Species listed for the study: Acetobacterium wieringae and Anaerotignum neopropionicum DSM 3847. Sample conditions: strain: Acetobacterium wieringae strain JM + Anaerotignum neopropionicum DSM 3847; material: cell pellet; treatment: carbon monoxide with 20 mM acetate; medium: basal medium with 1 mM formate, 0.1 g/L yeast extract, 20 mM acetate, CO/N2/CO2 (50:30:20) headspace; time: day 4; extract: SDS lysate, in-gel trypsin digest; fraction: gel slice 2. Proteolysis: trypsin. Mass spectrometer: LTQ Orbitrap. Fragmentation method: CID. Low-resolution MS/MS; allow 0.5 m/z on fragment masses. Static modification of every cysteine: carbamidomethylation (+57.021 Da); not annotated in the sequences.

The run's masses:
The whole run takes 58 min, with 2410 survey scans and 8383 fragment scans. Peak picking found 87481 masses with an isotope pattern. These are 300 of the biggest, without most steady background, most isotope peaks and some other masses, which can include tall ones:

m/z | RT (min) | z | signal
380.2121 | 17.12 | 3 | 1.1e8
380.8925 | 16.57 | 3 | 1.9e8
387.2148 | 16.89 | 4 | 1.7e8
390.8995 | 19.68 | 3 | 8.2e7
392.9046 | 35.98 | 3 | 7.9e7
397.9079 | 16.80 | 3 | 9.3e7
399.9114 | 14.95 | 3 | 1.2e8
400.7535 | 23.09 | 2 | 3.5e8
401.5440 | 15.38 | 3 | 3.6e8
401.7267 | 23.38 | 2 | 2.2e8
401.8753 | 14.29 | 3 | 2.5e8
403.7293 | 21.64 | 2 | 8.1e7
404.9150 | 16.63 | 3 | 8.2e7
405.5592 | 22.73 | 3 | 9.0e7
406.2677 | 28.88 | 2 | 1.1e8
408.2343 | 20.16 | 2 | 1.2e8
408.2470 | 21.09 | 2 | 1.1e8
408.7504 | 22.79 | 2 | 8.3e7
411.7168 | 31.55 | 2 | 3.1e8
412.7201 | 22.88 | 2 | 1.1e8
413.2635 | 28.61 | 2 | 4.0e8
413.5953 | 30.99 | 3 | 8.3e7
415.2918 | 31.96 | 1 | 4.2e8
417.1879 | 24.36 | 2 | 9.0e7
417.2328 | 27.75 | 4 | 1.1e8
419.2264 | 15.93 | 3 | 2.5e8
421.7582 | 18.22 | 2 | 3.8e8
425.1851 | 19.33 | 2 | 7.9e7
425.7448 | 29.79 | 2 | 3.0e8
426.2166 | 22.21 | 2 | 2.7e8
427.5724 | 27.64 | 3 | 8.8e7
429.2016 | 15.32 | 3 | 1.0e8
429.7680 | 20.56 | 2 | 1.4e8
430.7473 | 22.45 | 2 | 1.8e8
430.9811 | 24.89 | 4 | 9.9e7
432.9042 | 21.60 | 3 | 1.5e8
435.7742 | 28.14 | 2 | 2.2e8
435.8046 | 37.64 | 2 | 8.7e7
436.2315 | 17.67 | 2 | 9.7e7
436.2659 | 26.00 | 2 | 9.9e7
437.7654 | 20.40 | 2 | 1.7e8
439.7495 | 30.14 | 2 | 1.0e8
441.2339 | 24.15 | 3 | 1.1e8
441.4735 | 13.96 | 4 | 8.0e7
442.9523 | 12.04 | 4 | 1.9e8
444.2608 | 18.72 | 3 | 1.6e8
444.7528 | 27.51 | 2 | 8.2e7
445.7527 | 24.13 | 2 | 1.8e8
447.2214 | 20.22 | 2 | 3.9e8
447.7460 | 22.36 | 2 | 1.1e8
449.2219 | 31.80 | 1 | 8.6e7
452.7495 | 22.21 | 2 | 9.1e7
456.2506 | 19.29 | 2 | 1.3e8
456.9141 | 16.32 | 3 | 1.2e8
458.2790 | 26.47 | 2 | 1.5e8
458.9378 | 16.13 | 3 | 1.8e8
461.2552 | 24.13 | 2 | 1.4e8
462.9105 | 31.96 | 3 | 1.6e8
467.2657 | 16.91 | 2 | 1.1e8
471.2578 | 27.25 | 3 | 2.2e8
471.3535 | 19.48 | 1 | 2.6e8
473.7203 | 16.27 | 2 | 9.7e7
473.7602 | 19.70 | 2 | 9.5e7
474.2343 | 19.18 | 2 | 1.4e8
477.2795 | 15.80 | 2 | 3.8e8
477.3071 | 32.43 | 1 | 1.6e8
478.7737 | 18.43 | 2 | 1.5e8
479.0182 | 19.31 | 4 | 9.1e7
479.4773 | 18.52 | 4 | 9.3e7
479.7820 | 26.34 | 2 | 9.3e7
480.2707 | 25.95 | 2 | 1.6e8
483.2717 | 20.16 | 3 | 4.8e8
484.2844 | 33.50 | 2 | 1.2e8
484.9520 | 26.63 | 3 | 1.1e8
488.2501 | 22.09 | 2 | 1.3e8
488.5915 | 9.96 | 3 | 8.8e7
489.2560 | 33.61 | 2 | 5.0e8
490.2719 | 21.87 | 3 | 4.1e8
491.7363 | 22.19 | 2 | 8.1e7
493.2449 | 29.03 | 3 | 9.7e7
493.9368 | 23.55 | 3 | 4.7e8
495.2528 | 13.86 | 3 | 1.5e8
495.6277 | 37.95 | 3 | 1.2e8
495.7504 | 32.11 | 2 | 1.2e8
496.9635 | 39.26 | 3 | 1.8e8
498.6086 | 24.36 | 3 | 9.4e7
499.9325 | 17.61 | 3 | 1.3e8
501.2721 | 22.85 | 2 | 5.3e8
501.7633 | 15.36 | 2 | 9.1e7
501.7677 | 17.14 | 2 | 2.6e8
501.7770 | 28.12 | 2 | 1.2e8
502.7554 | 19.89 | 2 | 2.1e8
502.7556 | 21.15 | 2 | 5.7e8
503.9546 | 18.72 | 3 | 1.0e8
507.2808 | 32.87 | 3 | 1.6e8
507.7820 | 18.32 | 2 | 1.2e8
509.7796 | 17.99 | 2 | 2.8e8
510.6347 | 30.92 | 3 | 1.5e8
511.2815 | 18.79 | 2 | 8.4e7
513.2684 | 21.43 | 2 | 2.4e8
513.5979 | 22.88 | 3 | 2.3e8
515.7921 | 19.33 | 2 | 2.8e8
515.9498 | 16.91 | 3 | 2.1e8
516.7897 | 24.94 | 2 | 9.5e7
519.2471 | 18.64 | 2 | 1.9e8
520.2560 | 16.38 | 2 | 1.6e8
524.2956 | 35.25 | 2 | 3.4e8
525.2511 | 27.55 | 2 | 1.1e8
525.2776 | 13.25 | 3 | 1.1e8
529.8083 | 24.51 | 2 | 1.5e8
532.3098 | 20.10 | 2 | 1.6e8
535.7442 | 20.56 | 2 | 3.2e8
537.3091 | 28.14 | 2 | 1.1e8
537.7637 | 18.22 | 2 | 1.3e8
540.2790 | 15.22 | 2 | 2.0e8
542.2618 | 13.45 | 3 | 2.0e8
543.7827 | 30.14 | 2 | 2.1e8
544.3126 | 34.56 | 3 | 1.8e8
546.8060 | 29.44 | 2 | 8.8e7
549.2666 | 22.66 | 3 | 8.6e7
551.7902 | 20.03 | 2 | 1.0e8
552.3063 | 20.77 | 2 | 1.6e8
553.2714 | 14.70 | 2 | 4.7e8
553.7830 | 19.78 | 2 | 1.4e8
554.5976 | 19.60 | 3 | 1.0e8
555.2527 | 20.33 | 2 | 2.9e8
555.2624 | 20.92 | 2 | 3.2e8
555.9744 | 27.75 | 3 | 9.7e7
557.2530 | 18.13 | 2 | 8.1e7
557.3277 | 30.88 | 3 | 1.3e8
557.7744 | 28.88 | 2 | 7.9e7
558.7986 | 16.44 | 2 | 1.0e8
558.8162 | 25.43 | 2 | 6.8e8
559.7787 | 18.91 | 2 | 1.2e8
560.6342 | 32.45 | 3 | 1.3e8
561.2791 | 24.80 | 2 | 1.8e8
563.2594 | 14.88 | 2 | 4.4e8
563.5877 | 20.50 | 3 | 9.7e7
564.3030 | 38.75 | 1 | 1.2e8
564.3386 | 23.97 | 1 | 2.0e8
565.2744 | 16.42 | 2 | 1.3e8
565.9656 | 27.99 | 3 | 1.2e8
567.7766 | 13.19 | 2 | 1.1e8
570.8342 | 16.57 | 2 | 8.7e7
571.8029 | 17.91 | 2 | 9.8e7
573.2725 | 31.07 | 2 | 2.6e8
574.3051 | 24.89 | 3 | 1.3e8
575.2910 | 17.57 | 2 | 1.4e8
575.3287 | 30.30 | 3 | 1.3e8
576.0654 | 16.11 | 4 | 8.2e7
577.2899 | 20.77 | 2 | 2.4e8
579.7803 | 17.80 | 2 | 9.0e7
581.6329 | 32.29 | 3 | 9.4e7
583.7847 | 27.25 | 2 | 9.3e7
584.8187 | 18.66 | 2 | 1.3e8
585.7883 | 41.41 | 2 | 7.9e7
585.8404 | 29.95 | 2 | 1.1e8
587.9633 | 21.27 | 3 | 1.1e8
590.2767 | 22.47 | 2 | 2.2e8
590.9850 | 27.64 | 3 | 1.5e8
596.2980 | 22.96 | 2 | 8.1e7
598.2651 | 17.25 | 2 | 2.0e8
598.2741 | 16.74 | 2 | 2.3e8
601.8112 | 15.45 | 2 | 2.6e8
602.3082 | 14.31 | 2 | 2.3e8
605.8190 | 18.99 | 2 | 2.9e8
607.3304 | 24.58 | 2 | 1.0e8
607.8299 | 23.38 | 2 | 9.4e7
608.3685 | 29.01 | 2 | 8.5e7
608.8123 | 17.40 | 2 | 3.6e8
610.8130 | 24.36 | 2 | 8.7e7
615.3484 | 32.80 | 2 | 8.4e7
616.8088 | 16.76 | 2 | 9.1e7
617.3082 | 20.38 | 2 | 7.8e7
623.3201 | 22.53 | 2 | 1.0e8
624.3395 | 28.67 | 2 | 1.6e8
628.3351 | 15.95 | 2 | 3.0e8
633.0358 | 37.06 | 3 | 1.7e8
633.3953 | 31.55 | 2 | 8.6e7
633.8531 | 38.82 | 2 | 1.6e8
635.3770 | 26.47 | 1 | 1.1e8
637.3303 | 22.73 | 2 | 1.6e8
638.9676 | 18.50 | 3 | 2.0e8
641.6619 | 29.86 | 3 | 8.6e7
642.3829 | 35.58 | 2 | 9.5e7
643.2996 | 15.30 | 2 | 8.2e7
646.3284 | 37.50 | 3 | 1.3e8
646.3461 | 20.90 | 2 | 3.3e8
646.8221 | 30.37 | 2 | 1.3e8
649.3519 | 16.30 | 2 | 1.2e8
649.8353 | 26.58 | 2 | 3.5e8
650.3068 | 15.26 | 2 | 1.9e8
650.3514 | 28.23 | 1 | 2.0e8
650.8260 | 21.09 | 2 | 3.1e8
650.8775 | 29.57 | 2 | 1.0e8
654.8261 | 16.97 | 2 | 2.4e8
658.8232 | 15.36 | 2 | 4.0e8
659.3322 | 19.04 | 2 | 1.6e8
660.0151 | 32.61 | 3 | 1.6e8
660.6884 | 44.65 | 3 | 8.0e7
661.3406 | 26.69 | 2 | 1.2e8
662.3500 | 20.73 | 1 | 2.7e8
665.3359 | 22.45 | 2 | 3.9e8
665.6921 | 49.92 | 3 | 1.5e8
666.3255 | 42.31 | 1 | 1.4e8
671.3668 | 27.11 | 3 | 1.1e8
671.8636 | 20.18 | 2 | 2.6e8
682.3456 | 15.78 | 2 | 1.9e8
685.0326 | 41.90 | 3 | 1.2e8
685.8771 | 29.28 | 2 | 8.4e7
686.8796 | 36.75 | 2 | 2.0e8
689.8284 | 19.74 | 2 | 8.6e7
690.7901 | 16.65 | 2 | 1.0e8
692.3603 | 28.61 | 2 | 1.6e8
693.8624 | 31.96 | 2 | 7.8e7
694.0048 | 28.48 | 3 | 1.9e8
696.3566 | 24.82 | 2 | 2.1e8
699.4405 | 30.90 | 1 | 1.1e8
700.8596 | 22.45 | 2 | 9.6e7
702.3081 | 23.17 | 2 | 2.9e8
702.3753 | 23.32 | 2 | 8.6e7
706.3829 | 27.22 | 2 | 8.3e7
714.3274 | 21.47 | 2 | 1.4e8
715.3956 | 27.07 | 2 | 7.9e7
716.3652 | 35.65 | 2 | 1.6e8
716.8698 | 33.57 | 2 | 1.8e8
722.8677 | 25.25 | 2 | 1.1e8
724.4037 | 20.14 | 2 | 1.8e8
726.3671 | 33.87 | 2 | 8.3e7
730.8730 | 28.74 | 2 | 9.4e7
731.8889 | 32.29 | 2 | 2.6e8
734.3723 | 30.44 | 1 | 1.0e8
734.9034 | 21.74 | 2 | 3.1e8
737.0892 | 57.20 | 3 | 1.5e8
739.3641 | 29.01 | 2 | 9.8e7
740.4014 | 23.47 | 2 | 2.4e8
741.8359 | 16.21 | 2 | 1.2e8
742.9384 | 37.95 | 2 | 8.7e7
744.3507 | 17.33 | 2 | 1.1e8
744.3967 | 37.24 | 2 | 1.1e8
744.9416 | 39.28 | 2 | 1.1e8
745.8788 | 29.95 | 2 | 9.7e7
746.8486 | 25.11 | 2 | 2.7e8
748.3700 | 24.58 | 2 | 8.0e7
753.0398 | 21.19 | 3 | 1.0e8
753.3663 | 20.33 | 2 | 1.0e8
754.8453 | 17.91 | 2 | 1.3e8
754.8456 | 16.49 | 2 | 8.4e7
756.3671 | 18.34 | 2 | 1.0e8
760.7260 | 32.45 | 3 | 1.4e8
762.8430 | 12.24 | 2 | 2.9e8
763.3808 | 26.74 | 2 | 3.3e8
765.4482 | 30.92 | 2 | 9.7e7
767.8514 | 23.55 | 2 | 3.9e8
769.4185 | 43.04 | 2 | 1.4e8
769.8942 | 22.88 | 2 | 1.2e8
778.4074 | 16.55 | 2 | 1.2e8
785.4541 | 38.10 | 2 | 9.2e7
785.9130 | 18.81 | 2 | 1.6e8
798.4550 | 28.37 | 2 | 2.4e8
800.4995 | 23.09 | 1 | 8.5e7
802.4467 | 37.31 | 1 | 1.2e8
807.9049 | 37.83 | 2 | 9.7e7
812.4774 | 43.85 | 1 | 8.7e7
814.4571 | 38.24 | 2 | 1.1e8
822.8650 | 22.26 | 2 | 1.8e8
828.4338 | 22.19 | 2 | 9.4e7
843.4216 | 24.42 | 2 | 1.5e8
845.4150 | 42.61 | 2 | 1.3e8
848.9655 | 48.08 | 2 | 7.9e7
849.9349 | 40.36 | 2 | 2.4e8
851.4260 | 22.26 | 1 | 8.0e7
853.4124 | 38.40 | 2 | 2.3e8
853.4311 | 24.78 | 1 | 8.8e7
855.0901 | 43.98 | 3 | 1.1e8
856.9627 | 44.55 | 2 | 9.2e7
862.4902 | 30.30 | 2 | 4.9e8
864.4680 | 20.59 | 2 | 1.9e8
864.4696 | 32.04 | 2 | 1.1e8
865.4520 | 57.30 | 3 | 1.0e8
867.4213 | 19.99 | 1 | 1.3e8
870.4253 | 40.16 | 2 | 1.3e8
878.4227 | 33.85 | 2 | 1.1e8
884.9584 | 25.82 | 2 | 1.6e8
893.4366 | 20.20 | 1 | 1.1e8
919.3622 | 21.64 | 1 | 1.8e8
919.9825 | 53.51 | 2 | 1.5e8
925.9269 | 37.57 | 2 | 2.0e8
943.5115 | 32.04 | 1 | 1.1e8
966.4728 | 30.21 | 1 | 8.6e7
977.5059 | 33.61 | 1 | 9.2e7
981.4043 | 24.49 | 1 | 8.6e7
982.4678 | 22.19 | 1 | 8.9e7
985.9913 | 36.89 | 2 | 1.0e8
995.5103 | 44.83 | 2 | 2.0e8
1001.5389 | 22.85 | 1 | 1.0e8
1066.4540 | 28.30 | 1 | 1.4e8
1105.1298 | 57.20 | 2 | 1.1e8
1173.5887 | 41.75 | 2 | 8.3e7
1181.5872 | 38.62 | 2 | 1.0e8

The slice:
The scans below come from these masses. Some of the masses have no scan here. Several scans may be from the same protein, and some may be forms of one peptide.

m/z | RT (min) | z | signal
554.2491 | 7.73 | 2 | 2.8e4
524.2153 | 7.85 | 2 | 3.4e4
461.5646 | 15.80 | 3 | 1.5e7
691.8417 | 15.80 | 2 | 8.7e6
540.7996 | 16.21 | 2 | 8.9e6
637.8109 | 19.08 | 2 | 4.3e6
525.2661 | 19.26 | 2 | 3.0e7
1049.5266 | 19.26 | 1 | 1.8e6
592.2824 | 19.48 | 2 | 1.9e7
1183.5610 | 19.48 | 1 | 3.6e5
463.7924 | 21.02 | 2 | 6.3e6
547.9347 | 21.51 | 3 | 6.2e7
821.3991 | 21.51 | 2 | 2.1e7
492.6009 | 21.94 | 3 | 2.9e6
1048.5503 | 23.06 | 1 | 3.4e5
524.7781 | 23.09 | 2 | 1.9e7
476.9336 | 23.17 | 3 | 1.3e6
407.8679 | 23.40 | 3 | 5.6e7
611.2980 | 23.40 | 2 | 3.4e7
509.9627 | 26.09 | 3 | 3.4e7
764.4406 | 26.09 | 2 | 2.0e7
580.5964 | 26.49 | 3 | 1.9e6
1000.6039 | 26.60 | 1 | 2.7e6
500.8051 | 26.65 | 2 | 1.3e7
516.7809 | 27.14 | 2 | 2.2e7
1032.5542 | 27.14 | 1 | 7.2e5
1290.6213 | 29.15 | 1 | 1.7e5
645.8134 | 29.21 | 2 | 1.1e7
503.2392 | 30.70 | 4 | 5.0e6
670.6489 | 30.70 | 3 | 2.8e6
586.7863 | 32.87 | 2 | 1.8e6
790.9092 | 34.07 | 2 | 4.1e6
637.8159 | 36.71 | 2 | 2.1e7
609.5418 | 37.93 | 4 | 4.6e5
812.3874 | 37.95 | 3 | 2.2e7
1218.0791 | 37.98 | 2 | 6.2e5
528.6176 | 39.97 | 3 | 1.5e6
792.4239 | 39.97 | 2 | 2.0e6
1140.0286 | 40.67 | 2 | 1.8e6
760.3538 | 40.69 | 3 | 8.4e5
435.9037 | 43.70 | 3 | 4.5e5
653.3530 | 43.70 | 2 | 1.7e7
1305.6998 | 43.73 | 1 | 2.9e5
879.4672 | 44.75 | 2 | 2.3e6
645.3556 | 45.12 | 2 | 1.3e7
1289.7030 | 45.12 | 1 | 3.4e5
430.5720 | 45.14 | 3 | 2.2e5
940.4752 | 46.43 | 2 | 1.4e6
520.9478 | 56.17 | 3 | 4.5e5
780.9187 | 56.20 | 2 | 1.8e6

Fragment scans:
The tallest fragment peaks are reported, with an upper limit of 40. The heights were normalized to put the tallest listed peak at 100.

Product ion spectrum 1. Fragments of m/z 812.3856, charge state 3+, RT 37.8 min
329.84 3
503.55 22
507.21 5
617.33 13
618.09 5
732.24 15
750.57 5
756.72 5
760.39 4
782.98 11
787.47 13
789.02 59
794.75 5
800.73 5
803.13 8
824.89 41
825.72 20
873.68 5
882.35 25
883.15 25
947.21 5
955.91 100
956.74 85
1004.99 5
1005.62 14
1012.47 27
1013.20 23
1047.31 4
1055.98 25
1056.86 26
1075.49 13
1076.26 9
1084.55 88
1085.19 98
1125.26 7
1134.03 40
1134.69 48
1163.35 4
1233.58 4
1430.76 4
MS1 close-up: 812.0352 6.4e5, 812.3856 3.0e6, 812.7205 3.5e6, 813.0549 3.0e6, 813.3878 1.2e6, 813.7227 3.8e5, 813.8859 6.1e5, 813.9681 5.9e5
Matched peaks:
955.91 y16 2+
1084.55 y19 2+
789.02 y21 3+
824.89 y14 2+ or b16 2+
1134.03 y20 2+
1012.47 y17 2+
1055.98 y18 2+
882.35 y15 2+
503.55 y8 2+
732.24 y12 2+
1005.62 y8
787.47 y6 or b8
617.33 y10 2+
1075.49 y19-H2O 2+
782.98 y21-H2O 3+
1125.26 y20-H2O 2+
873.68 y15-H2O 2+
756.72 y20 3+
947.21 y16-H2O 2+
507.21 b6-H2O
1233.58 y10
1430.76 b14
329.84 y5 2+
Peptide candidates:
  APVGSIFDGENDLDAFEEPTRR (secure, 99%)
Protein: FprA family A-type flavoprotein (fprA, A0A1F2PGH9)

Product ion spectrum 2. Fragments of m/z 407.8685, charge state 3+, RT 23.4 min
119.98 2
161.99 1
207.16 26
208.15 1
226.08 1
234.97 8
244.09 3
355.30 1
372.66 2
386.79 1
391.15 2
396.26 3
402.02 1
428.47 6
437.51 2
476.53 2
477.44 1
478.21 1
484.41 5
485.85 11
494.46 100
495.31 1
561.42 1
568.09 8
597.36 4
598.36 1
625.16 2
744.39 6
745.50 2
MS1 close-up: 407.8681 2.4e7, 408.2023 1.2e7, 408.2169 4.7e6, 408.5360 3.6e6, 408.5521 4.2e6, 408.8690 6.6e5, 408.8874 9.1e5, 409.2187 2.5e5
Matched peaks:
494.46 y8 2+
207.16 a2
234.97 b2
568.09 y9 2+
744.39 y6
428.47 y7-H2O 2+
484.41 y4
597.36 y5
372.66 y6 2+
745.50 y6 iso1
598.36 y5 iso1
Peptide candidates:
  SFNEFIEHAK (secure, 99%)
Protein: FprA family A-type flavoprotein (fprA, A0A1F2PGH9)

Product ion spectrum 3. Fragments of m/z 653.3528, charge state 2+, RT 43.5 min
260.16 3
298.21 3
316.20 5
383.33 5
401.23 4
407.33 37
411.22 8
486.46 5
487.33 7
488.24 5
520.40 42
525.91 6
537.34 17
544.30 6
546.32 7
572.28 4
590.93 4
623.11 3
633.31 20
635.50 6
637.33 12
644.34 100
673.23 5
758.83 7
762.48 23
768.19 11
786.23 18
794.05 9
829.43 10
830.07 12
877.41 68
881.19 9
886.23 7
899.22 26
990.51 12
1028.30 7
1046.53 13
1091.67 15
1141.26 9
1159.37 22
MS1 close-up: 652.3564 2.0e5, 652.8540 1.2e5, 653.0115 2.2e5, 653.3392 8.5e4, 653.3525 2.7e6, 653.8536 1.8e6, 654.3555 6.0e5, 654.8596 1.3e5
Matched peaks:
644.34 precursor-H2O 2+
877.41 y7
520.40 y4
407.33 y3
899.22 b8
762.48 y6
1159.37 b10
633.31 y5
786.23 b7
537.34 y9-H2O 2+
1091.67 y9
1046.53 b9
990.51 y8
768.19 b7-H2O
411.22 b4-H2O
1028.30 b9-H2O
546.32 y9 2+
544.30 b5
316.20 b3
673.23 b6
401.23 a4
298.21 b3-H2O
260.16 y2
Peptide candidates:
  VDTLDEILM(ox)IK (secure, 99%)
Protein: FprA family A-type flavoprotein (fprA, A0A1F2PGH9)

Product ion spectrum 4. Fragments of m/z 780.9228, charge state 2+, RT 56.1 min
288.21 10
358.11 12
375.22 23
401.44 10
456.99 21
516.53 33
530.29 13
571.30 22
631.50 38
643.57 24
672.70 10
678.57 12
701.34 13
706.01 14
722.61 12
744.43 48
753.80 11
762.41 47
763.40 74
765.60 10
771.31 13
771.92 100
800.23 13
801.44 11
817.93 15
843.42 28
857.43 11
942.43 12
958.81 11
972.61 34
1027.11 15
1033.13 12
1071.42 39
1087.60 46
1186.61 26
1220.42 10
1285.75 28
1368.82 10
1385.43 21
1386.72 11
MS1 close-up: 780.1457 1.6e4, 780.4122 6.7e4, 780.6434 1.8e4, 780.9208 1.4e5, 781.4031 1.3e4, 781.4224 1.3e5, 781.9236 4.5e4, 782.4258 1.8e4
Matched peaks:
771.92 precursor-H2O 2+
744.43 y6
1087.60 y9
631.50 y5
972.61 y8
516.53 y4
843.42 y7
1285.75 y11
1186.61 y10
643.57 y11 2+
375.22 b3
571.30 b5-H2O
701.34 b6-NH3
358.11 b3-NH3
1386.72 b12
288.21 y2
1368.82 b12-H2O
401.44 y3
Peptide candidates:
  QFVVDEVLDDLIR (secure, 99%)
Protein: MFS transporter (LNN31_01300, A0ABY6HHV9)

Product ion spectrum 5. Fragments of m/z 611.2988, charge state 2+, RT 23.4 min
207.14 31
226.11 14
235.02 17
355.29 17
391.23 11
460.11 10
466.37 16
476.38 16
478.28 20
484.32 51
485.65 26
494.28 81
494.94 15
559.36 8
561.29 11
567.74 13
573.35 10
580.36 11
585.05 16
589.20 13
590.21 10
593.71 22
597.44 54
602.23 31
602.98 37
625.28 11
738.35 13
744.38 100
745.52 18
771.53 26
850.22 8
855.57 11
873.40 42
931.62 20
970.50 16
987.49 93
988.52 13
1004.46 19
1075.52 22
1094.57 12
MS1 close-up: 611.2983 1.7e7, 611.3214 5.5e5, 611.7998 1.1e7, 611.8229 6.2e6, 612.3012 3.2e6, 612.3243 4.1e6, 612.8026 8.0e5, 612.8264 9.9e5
Same neutral mass as scan 2, at another charge and at about the same time. The peaks in common include scan 2's b2, y4, y5, y6, y8 2+ and y9 2+.
Matched peaks:
744.38 y6
987.49 y8
494.28 y8 2+
597.44 y5
484.32 y4
873.40 y7
207.14 a2
602.23 precursor-H2O 2+
1075.52 b9
478.28 b4
1004.46 b8
745.52 y6 iso1
235.02 b2
355.29 y3
970.50 y8-NH3
988.52 y8 iso1
567.74 y9 2+
738.35 b6
625.28 b5
580.36 y5-NH3
460.11 b4-H2O
850.22 b7-NH3
Peptide candidates:
  SFNEFIEHAK (secure, 99%)
Protein: FprA family A-type flavoprotein (fprA, A0A1F2PGH9)

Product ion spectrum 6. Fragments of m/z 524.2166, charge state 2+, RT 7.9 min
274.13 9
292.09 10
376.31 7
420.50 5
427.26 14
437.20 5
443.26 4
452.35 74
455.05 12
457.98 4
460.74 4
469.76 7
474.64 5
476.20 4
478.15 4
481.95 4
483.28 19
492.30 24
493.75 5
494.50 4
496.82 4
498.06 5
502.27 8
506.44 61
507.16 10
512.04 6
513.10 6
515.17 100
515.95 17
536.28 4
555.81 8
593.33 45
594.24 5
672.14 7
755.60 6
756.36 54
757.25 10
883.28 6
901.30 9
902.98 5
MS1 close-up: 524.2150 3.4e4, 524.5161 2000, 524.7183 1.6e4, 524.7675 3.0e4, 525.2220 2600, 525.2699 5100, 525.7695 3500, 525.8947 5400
Matched peaks:
515.17 precursor-H2O 2+
452.35 y7 2+
756.36 y6
593.33 y5
455.05 b4
292.09 b3
757.25 y6 iso1
901.30 b8
274.13 b3-H2O
376.31 y3
672.14 b6
512.04 b5
883.28 b8-H2O
437.20 b4-H2O
594.24 y5 iso1
536.28 y4
Peptide candidates:
  GSM(ox)YGCTQK (secure, 99%)
Protein: FprA family A-type flavoprotein (fprA, A0A1F2PGH9)

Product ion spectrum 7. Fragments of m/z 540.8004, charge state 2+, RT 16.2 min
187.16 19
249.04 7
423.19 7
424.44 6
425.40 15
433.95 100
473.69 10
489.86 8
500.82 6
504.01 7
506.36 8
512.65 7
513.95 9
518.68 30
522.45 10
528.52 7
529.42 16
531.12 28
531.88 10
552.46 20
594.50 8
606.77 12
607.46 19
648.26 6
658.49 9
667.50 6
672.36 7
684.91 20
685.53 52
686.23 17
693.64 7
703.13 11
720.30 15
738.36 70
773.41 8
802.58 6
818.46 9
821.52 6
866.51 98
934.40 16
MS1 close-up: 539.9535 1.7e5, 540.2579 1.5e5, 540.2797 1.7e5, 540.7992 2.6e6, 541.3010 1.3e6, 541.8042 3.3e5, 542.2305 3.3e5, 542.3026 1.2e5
Matched peaks:
433.95 y7 2+
866.51 y7
738.36 y6
552.46 y4
187.16 a2
934.40 b8
529.42 b5
658.49 b6
423.19 y3
667.50 y5
821.52 b7
Peptide candidates:
  TIKADEYIK (secure, 99%)
Protein: FprA family A-type flavoprotein (fprA, A0A1F2PGH9)

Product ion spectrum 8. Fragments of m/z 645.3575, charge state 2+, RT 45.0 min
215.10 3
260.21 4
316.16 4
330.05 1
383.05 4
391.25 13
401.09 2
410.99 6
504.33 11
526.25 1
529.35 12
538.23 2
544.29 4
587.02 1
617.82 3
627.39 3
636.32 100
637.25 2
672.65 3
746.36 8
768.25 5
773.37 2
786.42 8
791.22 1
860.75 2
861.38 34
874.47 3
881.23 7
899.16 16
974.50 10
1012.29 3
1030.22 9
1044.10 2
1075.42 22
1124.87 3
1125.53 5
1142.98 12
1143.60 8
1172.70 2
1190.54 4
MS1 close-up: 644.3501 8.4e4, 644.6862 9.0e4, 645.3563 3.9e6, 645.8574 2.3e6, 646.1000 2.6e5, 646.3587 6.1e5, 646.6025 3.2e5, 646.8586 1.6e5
Against scan 3, this peptide measures about 15.99 Da lighter. The peaks in common include scan 3's b3, b5, b7 and y2. Shifted by that mass: scan 3's b9 to 1030.22, b10 to 1143.60, y3 to 391.25, y4 to 504.33, y6 to 746.36.
Matched peaks:
636.32 precursor-H2O 2+
861.38 y7
1075.42 y9
391.25 y3
529.35 y9-H2O 2+
504.33 y4
974.50 y8
1030.22 b9
786.42 b7
1143.60 b10
746.36 y6
1125.53 b10-H2O
768.25 b7-H2O
260.21 y2
1190.54 y10
544.29 b5
316.16 b3
215.10 b2
538.23 y9 2+
1172.70 y10-H2O
526.25 b5-H2O
Peptide candidates:
  VDTLDEILMIK (secure, 99%)
Protein: FprA family A-type flavoprotein (fprA, A0A1F2PGH9)

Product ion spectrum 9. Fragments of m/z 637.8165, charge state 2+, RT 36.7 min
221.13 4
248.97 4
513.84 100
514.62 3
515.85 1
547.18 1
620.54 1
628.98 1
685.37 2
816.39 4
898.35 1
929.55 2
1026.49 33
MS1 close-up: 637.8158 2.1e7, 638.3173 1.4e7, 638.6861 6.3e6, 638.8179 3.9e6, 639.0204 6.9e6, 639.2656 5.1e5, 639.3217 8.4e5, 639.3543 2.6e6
Matched peaks:
513.84 y8 2+
1026.49 y8
816.39 y6
248.97 b2
221.13 a2
685.37 y5
Peptide candidates:
  TFPIMNNFYK (probable, 90%)
Protein: FprA family A-type flavoprotein (fprA, A0A1F2PGH9)

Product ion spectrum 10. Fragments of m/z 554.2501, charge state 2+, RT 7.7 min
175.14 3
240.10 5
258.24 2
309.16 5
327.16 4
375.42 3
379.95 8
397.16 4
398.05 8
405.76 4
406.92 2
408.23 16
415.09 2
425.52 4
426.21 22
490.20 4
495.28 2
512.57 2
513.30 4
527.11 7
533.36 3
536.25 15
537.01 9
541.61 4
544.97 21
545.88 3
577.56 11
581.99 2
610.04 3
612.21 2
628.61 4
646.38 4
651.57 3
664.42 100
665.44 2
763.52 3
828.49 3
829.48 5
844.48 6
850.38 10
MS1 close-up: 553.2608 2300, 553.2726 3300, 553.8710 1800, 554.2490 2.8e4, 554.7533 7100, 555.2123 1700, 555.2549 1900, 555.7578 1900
Matched peaks:
664.42 y6
426.21 b4-H2O
577.56 y5
850.38 y8
844.48 b8-H2O
240.10 b2-H2O
513.30 b5-H2O
327.16 b3-H2O
646.38 y6-H2O
375.42 y3
763.52 y7
175.14 y1
665.44 y6 iso1
258.24 b2
Peptide candidates:
  EQSVSSDEAR (secure, 99%)
Protein: MFS transporter (LNN31_01300, A0ABY6HHV9)

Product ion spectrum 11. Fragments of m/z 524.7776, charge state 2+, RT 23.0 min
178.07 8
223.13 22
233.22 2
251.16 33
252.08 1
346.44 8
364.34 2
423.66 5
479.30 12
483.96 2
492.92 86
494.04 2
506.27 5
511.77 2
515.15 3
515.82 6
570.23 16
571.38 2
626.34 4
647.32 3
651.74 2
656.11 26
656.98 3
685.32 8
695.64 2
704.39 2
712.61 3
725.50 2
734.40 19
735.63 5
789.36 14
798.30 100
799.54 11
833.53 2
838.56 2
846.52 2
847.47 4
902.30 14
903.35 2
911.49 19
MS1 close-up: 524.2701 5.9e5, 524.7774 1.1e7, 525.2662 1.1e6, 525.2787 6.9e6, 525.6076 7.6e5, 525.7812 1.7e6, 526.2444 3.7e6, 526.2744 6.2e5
Matched peaks:
798.30 y6
251.16 b2
223.13 a2
911.49 y7
570.23 y4
789.36 b6
902.30 b7
479.30 b4
685.32 y5
515.82 precursor-H2O 2+
626.34 b5
903.35 b7 iso1
233.22 b2-H2O
571.38 y4 iso1
Peptide candidates:
  HILDM(ox)YIK (secure, 99%)
Protein: FprA family A-type flavoprotein (fprA, A0A1F2PGH9)

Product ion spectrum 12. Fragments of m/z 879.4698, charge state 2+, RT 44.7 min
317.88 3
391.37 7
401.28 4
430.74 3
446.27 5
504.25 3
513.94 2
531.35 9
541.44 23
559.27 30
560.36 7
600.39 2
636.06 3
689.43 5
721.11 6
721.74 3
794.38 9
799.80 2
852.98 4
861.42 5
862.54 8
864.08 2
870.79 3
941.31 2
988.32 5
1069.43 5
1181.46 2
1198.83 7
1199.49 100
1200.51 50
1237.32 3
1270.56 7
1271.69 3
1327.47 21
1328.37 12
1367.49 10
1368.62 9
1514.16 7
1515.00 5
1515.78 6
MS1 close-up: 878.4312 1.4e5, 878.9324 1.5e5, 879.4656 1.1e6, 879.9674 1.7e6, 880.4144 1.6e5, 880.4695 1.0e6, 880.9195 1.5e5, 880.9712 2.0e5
Matched peaks:
1199.49 y10
1200.51 y10 iso1
559.27 b6
541.44 b6-H2O
1327.47 y12
1328.37 y12 iso1
1367.49 b13
1368.62 b13 iso1
794.38 y14 2+
531.35 a6
1270.56 y11
560.36 b6 iso1
391.37 y3
1069.43 b10
689.43 y6
1271.69 y11 iso1
504.25 y4
600.39 y10 2+
1181.46 y10-H2O
Peptide candidates:
  GLFLGAPSYYGQIFPK (secure, 99%)
Protein: FprA family A-type flavoprotein (fprA, A0A1F2PGH9)

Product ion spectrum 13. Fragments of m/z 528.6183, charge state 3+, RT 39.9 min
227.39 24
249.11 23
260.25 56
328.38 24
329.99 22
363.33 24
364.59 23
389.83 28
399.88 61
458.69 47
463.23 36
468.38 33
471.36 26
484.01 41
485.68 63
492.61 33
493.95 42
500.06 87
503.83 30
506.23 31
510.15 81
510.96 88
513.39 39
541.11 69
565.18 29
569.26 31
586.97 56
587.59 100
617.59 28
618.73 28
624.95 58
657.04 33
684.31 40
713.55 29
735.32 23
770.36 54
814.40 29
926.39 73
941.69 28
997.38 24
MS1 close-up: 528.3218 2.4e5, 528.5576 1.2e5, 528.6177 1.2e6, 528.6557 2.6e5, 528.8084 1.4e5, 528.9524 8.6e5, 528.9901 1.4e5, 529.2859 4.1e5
Matched peaks:
926.39 b8
684.31 b6
569.26 y5-H2O
565.18 y10 2+
997.38 b9
329.99 y6 2+
Peptide candidates:
  INDLDIIEAGLNQR (probable, 90%)
Protein: MFS transporter (LNN31_01300, A0ABY6HHV9)

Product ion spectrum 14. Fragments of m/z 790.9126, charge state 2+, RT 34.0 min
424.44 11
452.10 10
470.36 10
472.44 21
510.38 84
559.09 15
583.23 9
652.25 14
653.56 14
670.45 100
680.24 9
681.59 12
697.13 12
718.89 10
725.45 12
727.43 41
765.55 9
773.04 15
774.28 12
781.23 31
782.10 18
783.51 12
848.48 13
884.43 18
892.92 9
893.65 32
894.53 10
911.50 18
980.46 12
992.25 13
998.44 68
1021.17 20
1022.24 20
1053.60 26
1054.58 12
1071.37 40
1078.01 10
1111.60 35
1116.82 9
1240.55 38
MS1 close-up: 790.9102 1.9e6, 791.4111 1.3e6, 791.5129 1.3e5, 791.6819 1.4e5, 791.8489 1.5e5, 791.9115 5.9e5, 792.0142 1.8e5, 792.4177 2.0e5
Matched peaks:
670.45 y6
510.38 y5
998.44 y9
1240.55 y11
1111.60 y10
1053.60 b10-H2O
911.50 b9
884.43 y8
652.25 y6-H2O
980.46 y9-H2O
1054.58 b10-H2O iso1
725.45 b14 2+ or y14-H2O 2+
783.51 y7
470.36 b5
583.23 b6
Peptide candidates:
  LGGIEINTICPSHGL (secure, 99%)
Protein: FprA family A-type flavoprotein (fprA, A0A1F2PGH9)

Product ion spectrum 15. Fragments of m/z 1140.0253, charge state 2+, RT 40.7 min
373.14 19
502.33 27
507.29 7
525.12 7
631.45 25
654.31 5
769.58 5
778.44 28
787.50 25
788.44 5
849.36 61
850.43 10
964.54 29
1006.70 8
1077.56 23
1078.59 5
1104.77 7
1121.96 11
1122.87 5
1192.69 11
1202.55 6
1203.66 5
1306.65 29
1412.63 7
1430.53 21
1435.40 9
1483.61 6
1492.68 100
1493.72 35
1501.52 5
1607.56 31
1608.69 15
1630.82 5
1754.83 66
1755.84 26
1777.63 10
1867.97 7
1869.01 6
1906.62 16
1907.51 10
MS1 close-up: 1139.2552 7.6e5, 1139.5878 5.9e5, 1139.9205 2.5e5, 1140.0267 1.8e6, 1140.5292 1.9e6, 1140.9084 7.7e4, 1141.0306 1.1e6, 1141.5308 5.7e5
Against scan 1, the neutral mass is about 156.10 Da lighter. The peaks in common include that scan's b14. Shifted by that mass, divided by the ion's charge: that scan's y8 to 849.36 (y7 here), y10 to 1077.56 (y9 here), y19 2+ to 1006.70 (y18 2+ here).
Matched peaks:
1492.68 y13
1754.83 y15
849.36 y7
1493.72 y13 iso1
1607.56 y14
1306.65 y11
964.54 y8
778.44 y6
502.33 y4
1755.84 y15 iso1
787.50 b8
631.45 y5
1077.56 y9
1430.53 b14
373.14 y3
1906.62 b18
1608.69 y14 iso1
1192.69 y10
1777.63 b17
850.43 y7 iso1
1907.51 b18 iso1
1435.40 y12
1006.70 y18 2+
1104.77 y20 2+
1867.97 y16
507.29 b6-H2O
525.12 b6
1412.63 b14-H2O
1869.01 y16 iso1
1483.61 b15-H2O
1202.55 b12
1501.52 b15
788.44 b8 iso1
1630.82 b16-H2O
1203.66 b12 iso1
1078.59 y9 iso1
654.31 b7-H2O
769.58 b8-H2O
Peptide candidates:
  APVGSIFDGENDLDAFEEPTR (secure, 99%)
Protein: FprA family A-type flavoprotein (fprA, A0A1F2PGH9)

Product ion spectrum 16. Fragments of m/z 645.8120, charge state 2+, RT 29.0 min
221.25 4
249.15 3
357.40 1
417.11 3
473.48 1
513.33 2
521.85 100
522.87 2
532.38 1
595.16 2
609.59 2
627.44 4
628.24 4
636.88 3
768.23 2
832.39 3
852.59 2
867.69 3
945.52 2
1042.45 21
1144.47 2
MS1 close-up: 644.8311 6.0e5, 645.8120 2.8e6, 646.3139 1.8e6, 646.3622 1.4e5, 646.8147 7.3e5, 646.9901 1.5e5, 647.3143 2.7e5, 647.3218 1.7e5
Against scan 9, this peptide measures about 15.99 Da heavier. The peaks in common include that scan's b2. Moved by the same mass, divided by the ion's charge: that scan's y6 to 832.39, y8 to 1042.45, y8 2+ to 521.85.
Matched peaks:
521.85 y8 2+
1042.45 y8
221.25 a2
832.39 y6
249.15 b2
636.88 precursor-H2O 2+
417.11 y6 2+
1144.47 b9
945.52 y7
Peptide candidates:
  TFPIM(ox)NNFYK (secure, 99%)
Protein: FprA family A-type flavoprotein (fprA, A0A1F2PGH9)

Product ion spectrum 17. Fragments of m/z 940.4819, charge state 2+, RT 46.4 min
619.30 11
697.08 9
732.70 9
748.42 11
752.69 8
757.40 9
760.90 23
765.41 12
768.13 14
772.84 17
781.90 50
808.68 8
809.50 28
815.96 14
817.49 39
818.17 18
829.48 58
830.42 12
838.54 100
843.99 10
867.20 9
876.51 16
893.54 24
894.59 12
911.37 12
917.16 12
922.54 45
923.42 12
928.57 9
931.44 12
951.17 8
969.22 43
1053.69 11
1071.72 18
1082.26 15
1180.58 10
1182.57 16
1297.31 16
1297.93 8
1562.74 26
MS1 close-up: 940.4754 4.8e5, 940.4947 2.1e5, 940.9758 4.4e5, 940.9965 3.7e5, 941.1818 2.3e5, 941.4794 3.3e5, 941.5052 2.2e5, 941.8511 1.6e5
Compared with scan 14, the neutral mass is about 299.14 Da heavier. Recurring here: that scan's b9. Shifted by that mass: that scan's y5 to 809.50 (y7 here), y6 to 969.22 (y8 here), y7 to 1082.26 (y9 here), y9 to 1297.31 (y11 here).
Matched peaks:
838.54 b16 2+
829.48 b16-H2O 2+
781.90 b15 2+
969.22 y8
809.50 y7
1562.74 b15
1297.31 y11
1082.26 y9
911.37 b9
931.44 precursor-H2O 2+
Peptide candidates:
  LGGIEINTICPSHGLIW (favoured, 80%)
Protein: FprA family A-type flavoprotein (fprA, A0A1F2PGH9), if the peptide is right

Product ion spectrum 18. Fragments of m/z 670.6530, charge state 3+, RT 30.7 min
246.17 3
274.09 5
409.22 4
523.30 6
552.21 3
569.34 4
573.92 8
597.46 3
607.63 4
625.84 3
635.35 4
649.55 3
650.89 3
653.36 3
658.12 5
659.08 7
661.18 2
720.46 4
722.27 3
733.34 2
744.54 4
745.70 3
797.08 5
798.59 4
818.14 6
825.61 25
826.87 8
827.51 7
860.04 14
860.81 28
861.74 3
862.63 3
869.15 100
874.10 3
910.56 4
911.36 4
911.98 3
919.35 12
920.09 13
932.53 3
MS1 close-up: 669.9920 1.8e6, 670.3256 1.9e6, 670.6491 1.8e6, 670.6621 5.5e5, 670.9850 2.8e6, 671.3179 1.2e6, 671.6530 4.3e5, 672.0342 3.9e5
Matched peaks:
869.15 y16 2+
860.81 y16-NH3 2+
825.61 y15 2+
860.04 y16-H2O 2+
573.92 y16-H2O 3+
797.08 y14 2+
274.09 b2
569.34 b11 2+
744.54 y6
597.46 y5
246.17 a2
932.53 b17 2+
Peptide candidates:
  SWSGGADKSFNEFIEHAK (secure, 99%)
Protein: FprA family A-type flavoprotein (fprA, A0A1F2PGH9)

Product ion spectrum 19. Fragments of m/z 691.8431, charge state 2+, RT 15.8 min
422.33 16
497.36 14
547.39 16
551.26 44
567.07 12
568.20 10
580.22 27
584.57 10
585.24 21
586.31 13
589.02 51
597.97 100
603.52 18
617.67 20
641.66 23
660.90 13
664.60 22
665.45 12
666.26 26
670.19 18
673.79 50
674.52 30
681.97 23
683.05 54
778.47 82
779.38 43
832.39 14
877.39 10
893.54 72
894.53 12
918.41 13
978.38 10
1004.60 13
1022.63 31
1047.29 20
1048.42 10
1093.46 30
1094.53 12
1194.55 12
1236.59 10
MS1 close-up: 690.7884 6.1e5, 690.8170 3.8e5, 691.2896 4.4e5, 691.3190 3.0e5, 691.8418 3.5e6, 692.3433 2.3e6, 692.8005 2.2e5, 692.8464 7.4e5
Matched peaks:
597.97 y10 2+
893.54 y7
683.05 precursor-H2O 2+
551.26 y4
779.38 y6
1022.63 y8
1093.46 y9
666.26 y5
422.33 y3
547.39 y9 2+
832.39 b8
894.53 y7 iso1
1194.55 y10
1094.53 y9 iso1
1236.59 b11
Peptide candidates:
  TSTAENIDEFKK (secure, 99%)
Protein: Proline--tRNA ligase (proS, A0ABY6HBW2)

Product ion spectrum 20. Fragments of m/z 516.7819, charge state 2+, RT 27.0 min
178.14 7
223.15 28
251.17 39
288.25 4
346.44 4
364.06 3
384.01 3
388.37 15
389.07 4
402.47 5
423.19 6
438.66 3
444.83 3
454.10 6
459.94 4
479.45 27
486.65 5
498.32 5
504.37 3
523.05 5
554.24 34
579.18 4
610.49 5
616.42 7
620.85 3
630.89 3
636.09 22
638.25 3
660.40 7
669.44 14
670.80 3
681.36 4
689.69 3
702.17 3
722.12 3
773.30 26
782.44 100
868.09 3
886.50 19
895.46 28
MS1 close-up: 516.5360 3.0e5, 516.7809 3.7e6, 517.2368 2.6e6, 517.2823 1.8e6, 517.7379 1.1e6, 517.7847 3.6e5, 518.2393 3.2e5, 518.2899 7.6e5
Against scan 11, the neutral mass is about 15.99 Da lighter. Shared peaks include scan 11's b2 and b4. Shifted by that mass: scan 11's b5 to 610.49, b6 to 773.30, b7 to 886.50, y4 to 554.24, y5 to 669.44.
Matched peaks:
782.44 y6
251.17 b2
554.24 y4
895.46 y7
223.15 a2
479.45 b4
773.30 b6
886.50 b7
669.44 y5
423.19 y3
610.49 b5
346.44 b3-H2O
364.06 b3
Peptide candidates:
  HILDMYIK (secure, 99%)
Protein: FprA family A-type flavoprotein (fprA, A0A1F2PGH9)

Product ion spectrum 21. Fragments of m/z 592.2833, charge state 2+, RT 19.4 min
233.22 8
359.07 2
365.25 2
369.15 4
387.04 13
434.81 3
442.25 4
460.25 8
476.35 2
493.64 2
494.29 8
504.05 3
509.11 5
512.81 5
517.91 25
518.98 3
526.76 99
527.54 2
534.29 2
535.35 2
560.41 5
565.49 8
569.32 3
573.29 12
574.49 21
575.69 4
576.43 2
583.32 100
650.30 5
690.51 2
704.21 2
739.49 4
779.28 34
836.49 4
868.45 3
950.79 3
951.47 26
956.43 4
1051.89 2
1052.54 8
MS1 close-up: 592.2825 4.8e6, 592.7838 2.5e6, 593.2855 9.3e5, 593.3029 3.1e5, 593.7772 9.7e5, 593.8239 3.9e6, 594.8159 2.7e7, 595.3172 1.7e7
Matched peaks:
583.32 precursor-H2O 2+
526.76 b10 2+
779.28 b7
951.47 b9
517.91 b10-H2O 2+
573.29 y6-H2O
233.22 y2
494.29 b4
1052.54 b10
650.30 b6
956.43 y9
836.49 b8
690.51 y7
576.43 b5-NH3
476.35 b4-H2O
534.29 y5
365.25 b3
Peptide candidates:
  NLHEVGEGDTL (secure, 99%)
Protein: FprA family A-type flavoprotein (fprA, A0A1F2PGH9)

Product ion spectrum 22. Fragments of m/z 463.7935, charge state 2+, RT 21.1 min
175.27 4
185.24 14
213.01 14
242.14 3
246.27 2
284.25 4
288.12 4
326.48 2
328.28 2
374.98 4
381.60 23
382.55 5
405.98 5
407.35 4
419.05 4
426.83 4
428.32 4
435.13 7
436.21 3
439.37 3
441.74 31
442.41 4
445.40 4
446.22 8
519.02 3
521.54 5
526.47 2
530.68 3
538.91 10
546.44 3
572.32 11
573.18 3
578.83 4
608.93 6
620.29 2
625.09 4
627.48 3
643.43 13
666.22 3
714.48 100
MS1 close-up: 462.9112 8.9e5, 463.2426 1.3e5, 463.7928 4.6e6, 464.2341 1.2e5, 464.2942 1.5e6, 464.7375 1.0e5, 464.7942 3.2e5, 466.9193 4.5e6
Matched peaks:
714.48 y7
213.01 b2
185.24 a2
643.43 y6
572.32 y5
175.27 y1
284.25 b3
288.12 y2
573.18 y5 iso1
526.47 b6
Peptide candidates:
  IVAAGNLIR (probable, 95%)
Protein: MFS transporter (LNN31_01300, A0ABY6HHV9)

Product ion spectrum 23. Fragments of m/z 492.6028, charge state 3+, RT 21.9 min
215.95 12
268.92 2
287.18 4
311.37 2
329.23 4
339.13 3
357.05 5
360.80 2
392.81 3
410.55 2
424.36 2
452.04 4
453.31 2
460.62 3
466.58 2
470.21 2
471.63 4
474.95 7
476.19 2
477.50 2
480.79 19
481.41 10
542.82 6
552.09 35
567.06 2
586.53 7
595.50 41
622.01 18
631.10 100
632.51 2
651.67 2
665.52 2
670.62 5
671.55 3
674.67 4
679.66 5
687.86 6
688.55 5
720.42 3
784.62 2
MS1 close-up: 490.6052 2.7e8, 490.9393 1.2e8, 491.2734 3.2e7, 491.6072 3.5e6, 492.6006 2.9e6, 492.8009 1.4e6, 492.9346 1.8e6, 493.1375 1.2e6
Matched peaks:
215.95 a3
287.18 b6 2+
674.67 y11 2+
720.42 b7
360.80 b7 2+
Peptide candidates:
  AGDDTIFVLVRNR (uncertain, 50%)
Protein: Arginine repressor (argR, A0A1F2PIW1), if the peptide is right

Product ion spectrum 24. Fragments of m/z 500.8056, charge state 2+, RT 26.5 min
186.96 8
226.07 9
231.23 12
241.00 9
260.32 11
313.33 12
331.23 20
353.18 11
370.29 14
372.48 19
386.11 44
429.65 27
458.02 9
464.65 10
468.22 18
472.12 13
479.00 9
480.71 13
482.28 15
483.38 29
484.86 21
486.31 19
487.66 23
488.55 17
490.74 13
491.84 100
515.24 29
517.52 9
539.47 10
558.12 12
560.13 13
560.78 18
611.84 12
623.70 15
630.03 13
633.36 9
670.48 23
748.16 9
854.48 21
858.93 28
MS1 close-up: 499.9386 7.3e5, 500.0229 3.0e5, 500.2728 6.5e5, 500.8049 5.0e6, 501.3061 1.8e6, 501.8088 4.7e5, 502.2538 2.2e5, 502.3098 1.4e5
Matched peaks:
491.84 precursor-H2O 2+
515.24 y5
670.48 b7
854.48 b9
331.23 y3
486.31 b5
468.22 b5-H2O
313.33 y3-H2O
260.32 y2
Peptide candidates:
  AAETLAIALK (secure, 99%)
Protein: FprA family A-type flavoprotein (fprA, A0A1F2PGH9)

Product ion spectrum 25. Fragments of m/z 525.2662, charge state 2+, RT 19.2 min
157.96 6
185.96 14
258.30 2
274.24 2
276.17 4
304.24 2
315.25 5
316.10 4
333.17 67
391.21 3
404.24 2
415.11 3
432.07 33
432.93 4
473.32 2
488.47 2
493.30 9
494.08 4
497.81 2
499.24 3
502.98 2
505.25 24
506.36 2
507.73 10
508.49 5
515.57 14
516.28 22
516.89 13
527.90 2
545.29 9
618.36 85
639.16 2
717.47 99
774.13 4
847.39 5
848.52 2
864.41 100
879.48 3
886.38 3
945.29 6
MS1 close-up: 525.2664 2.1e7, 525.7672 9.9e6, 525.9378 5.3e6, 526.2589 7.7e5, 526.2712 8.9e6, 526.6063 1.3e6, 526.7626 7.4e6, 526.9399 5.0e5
Matched peaks:
864.41 y7
717.47 y6
618.36 y5
333.17 b3
505.25 y4
516.28 precursor-H2O 2+
185.96 b2
545.29 b5
157.96 a2
847.39 y7-NH3
315.25 b3-H2O
276.17 y2
886.38 b8-NH3
415.11 b4-NH3
391.21 y3
506.36 y4 iso1
848.52 y7-NH3 iso1
Peptide candidates:
  NAFVINDEK (secure, 99%)
Protein: FprA family A-type flavoprotein (fprA, A0A1F2PGH9)

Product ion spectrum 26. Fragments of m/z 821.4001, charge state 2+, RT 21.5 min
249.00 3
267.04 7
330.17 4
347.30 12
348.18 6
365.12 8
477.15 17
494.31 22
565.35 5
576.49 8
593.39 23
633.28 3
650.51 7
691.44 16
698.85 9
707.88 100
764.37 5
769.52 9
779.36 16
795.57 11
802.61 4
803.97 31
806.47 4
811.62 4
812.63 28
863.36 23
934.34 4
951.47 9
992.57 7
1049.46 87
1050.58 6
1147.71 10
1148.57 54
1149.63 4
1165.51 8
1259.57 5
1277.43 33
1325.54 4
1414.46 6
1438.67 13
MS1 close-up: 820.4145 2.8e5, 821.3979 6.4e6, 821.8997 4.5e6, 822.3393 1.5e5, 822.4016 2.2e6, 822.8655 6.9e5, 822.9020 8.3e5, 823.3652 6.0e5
Relative to scan 21, this peptide measures about 458.23 Da heavier. The peaks in common include that scan's b3, b4, b6, b7 and b9. Shifted by that mass: scan 21's y2 to 691.44 (y6 here), y5 to 992.57 (y9 here), y7 to 1148.57 (y11 here).
Matched peaks:
707.88 y13 2+
1049.46 y10
1148.57 y11
1277.43 y12
812.63 precursor-H2O 2+
593.39 b5
863.36 y8
494.31 b4
477.15 y4 or b4-NH3
691.44 y6
779.36 b7
1438.67 b13
347.30 b3-H2O
1147.71 b11-H2O
951.47 b9
698.85 y13-H2O 2+
576.49 b5-NH3
1165.51 b11
365.12 b3
650.51 b6
992.57 y9
1050.58 y10 iso1
764.37 y14 2+
1259.57 y12-H2O
565.35 a5
1149.63 y11 iso1
934.34 b9-NH3
1325.54 b12
806.47 y7
633.28 b6-NH3
Peptide candidates:
  NLHEVGEGDTLCLGK (secure, 99%)
Protein: FprA family A-type flavoprotein (fprA, A0A1F2PGH9)

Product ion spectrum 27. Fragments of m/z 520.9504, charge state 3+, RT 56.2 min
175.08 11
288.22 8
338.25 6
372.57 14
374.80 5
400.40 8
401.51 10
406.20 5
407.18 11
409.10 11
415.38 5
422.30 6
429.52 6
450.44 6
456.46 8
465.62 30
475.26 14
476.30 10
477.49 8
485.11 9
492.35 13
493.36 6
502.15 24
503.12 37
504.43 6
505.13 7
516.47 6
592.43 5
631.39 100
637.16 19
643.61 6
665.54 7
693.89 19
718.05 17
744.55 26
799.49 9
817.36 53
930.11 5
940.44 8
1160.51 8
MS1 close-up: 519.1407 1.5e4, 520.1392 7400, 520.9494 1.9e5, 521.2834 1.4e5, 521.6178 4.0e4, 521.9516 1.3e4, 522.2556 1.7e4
The same neutral mass as scan 4, in a different charge state and at about the same time. Recurring here: scan 4's y2, y3, y4, y5, y6 and y11 2+.
Matched peaks:
631.39 y5
817.36 b7
465.62 b8 2+
744.55 y6
693.89 b12 2+
637.16 b11 2+
372.57 y6 2+
175.08 y1
409.10 b7 2+
401.51 y3
799.49 b7-H2O
1160.51 b10
288.22 y2
400.40 b7-H2O 2+
422.30 y7 2+
516.47 y4
643.61 y11 2+
Peptide candidates:
  QFVVDEVLDDLIR (secure, 99%)
Protein: MFS transporter (LNN31_01300, A0ABY6HHV9)

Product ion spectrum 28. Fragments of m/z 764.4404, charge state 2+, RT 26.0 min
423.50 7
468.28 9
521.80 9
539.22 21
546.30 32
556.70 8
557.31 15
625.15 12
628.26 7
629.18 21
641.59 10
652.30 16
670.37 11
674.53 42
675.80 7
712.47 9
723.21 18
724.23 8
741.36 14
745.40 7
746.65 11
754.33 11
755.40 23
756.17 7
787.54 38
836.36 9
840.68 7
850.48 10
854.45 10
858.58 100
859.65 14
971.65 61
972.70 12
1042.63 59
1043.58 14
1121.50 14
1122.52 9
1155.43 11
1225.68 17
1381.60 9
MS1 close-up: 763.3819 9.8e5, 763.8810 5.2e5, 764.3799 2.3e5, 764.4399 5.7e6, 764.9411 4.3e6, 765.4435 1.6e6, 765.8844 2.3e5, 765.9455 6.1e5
Relative to scan 24, the neutral mass is about 527.27 Da heavier. Recurring here: scan 24's b7 and b9. Moved by the same mass: scan 24's y2 to 787.54 (y7 here), y3 to 858.58 (y8 here), y5 to 1042.63 (y10 here).
Matched peaks:
858.58 y8
971.65 y9
1042.63 y10
674.53 y6
787.54 y7
546.30 y5
755.40 precursor-H2O 2+
539.22 b6-H2O
629.18 y12 2+
1225.68 b12
652.30 b7-H2O
557.31 b6
741.36 b8
859.65 y8 iso1
1043.58 y10 iso1
972.70 y9 iso1
670.37 b7
854.45 b9
1381.60 b14
521.80 y10 2+
836.36 b9-H2O
468.28 b5-H2O
840.68 y8-H2O
Peptide candidates:
  AAETLAIALKNEGVK (secure, 99%)
Protein: FprA family A-type flavoprotein (fprA, A0A1F2PGH9)

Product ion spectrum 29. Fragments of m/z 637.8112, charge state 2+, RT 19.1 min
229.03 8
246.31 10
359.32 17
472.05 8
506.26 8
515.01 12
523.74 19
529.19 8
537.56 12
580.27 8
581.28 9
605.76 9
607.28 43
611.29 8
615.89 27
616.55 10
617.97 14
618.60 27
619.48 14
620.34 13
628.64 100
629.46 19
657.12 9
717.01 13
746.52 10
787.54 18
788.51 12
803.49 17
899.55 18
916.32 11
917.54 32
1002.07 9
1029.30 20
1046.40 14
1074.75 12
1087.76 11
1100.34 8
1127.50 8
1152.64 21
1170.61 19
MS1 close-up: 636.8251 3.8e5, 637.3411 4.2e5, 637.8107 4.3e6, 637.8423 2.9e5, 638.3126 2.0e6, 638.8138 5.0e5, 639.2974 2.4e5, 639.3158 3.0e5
Matched peaks:
628.64 precursor-H2O 2+
917.54 y8
523.74 y9 2+
803.49 y7
359.32 y3
1046.40 y9
916.32 b8
246.31 y2
746.52 y6
657.12 b6
1100.34 b10
529.19 b5
229.03 b2
580.27 y10 2+
472.05 b4
Peptide candidates:
  DIENGQCVLAR (secure, 99%)
Protein: Proline--tRNA ligase (proS, A0ABY6HBW2)

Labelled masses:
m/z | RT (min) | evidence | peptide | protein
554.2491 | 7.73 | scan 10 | EQSVSSDEAR | MFS transporter (A0ABY6HHV9)
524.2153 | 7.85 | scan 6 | GSM(ox)YGCTQK | fprA
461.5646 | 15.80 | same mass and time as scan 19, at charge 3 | TSTAENIDEFKK | proS
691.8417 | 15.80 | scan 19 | TSTAENIDEFKK | proS
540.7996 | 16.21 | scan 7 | TIKADEYIK | fprA
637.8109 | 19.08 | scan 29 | DIENGQCVLAR | proS
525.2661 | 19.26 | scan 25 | NAFVINDEK | fprA
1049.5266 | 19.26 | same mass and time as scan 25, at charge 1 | NAFVINDEK | fprA
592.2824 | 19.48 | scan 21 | NLHEVGEGDTL | fprA
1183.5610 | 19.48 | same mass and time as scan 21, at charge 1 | NLHEVGEGDTL | fprA
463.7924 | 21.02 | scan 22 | IVAAGNLIR | MFS transporter (A0ABY6HHV9)
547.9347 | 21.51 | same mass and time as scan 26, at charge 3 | NLHEVGEGDTLCLGK | fprA
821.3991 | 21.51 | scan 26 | NLHEVGEGDTLCLGK | fprA
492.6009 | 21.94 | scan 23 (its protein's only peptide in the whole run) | AGDDTIFVLVRNR (uncertain) | argR, if the peptide is right (rests on one peptide)
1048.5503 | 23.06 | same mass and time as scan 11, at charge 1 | HILDM(ox)YIK | fprA
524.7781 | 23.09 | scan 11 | HILDM(ox)YIK | fprA
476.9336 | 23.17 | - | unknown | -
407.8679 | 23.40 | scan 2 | SFNEFIEHAK | fprA
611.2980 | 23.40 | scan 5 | SFNEFIEHAK | fprA
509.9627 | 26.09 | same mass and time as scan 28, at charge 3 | AAETLAIALKNEGVK | fprA
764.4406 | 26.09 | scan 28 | AAETLAIALKNEGVK | fprA
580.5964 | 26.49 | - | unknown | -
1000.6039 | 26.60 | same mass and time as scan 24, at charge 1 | AAETLAIALK | fprA
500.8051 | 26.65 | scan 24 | AAETLAIALK | fprA
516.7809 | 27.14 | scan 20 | HILDMYIK | fprA
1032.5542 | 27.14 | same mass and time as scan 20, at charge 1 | HILDMYIK | fprA
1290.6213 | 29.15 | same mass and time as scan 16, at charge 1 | TFPIM(ox)NNFYK | fprA
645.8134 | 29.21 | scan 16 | TFPIM(ox)NNFYK | fprA
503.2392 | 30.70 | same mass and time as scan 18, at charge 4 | SWSGGADKSFNEFIEHAK | fprA
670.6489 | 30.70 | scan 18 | SWSGGADKSFNEFIEHAK | fprA
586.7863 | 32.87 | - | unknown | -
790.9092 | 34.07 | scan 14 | LGGIEINTICPSHGL | fprA
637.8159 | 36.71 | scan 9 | TFPIMNNFYK | fprA
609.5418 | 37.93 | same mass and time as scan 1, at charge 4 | APVGSIFDGENDLDAFEEPTRR | fprA
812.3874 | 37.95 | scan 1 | APVGSIFDGENDLDAFEEPTRR | fprA
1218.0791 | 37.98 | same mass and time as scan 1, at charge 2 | APVGSIFDGENDLDAFEEPTRR | fprA
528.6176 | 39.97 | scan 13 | INDLDIIEAGLNQR | MFS transporter (A0ABY6HHV9)
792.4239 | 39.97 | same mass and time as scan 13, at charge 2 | INDLDIIEAGLNQR | MFS transporter (A0ABY6HHV9)
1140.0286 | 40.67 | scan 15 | APVGSIFDGENDLDAFEEPTR | fprA
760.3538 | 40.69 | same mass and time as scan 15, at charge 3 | APVGSIFDGENDLDAFEEPTR | fprA
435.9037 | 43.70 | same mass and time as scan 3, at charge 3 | VDTLDEILM(ox)IK | fprA
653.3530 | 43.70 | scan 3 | VDTLDEILM(ox)IK | fprA
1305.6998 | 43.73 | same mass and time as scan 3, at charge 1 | VDTLDEILM(ox)IK | fprA
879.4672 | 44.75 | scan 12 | GLFLGAPSYYGQIFPK | fprA
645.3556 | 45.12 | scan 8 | VDTLDEILMIK | fprA
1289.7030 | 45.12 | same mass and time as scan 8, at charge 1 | VDTLDEILMIK | fprA
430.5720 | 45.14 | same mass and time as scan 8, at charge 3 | VDTLDEILMIK | fprA
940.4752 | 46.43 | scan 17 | LGGIEINTICPSHGLIW (uncertain) | fprA, if the peptide is right
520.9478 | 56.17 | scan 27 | QFVVDEVLDDLIR | MFS transporter (A0ABY6HHV9)
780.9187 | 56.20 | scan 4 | QFVVDEVLDDLIR | MFS transporter (A0ABY6HHV9)

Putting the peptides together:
- Scans 1, 2, 3, 5, 6, 7, 8, 9, 11, 12, 14, 15, 16, 18, 20, 21, 24, 25, 26 and 28: 16 peptides of FprA family A-type flavoprotein (fprA, A0A1F2PGH9). These scans cover residues 37-45, 54-62, 107-116, 120-134, 172-193, 213-227, 235-242, 257-280, 304-319 and 344-372 of its 396 residues. Scan 17 may belong here too.
- Scans 4, 10, 13, 22 and 27: 4 peptides of MFS transporter (LNN31_01300, A0ABY6HHV9). These scans cover residues 133-142, 410-418, 428-440 and 449-462 of its 522 residues.
- Scans 19 and 29: 2 peptides of Proline--tRNA ligase (proS, A0ABY6HBW2). These scans cover residues 356-366 and 407-418 of its 483 residues.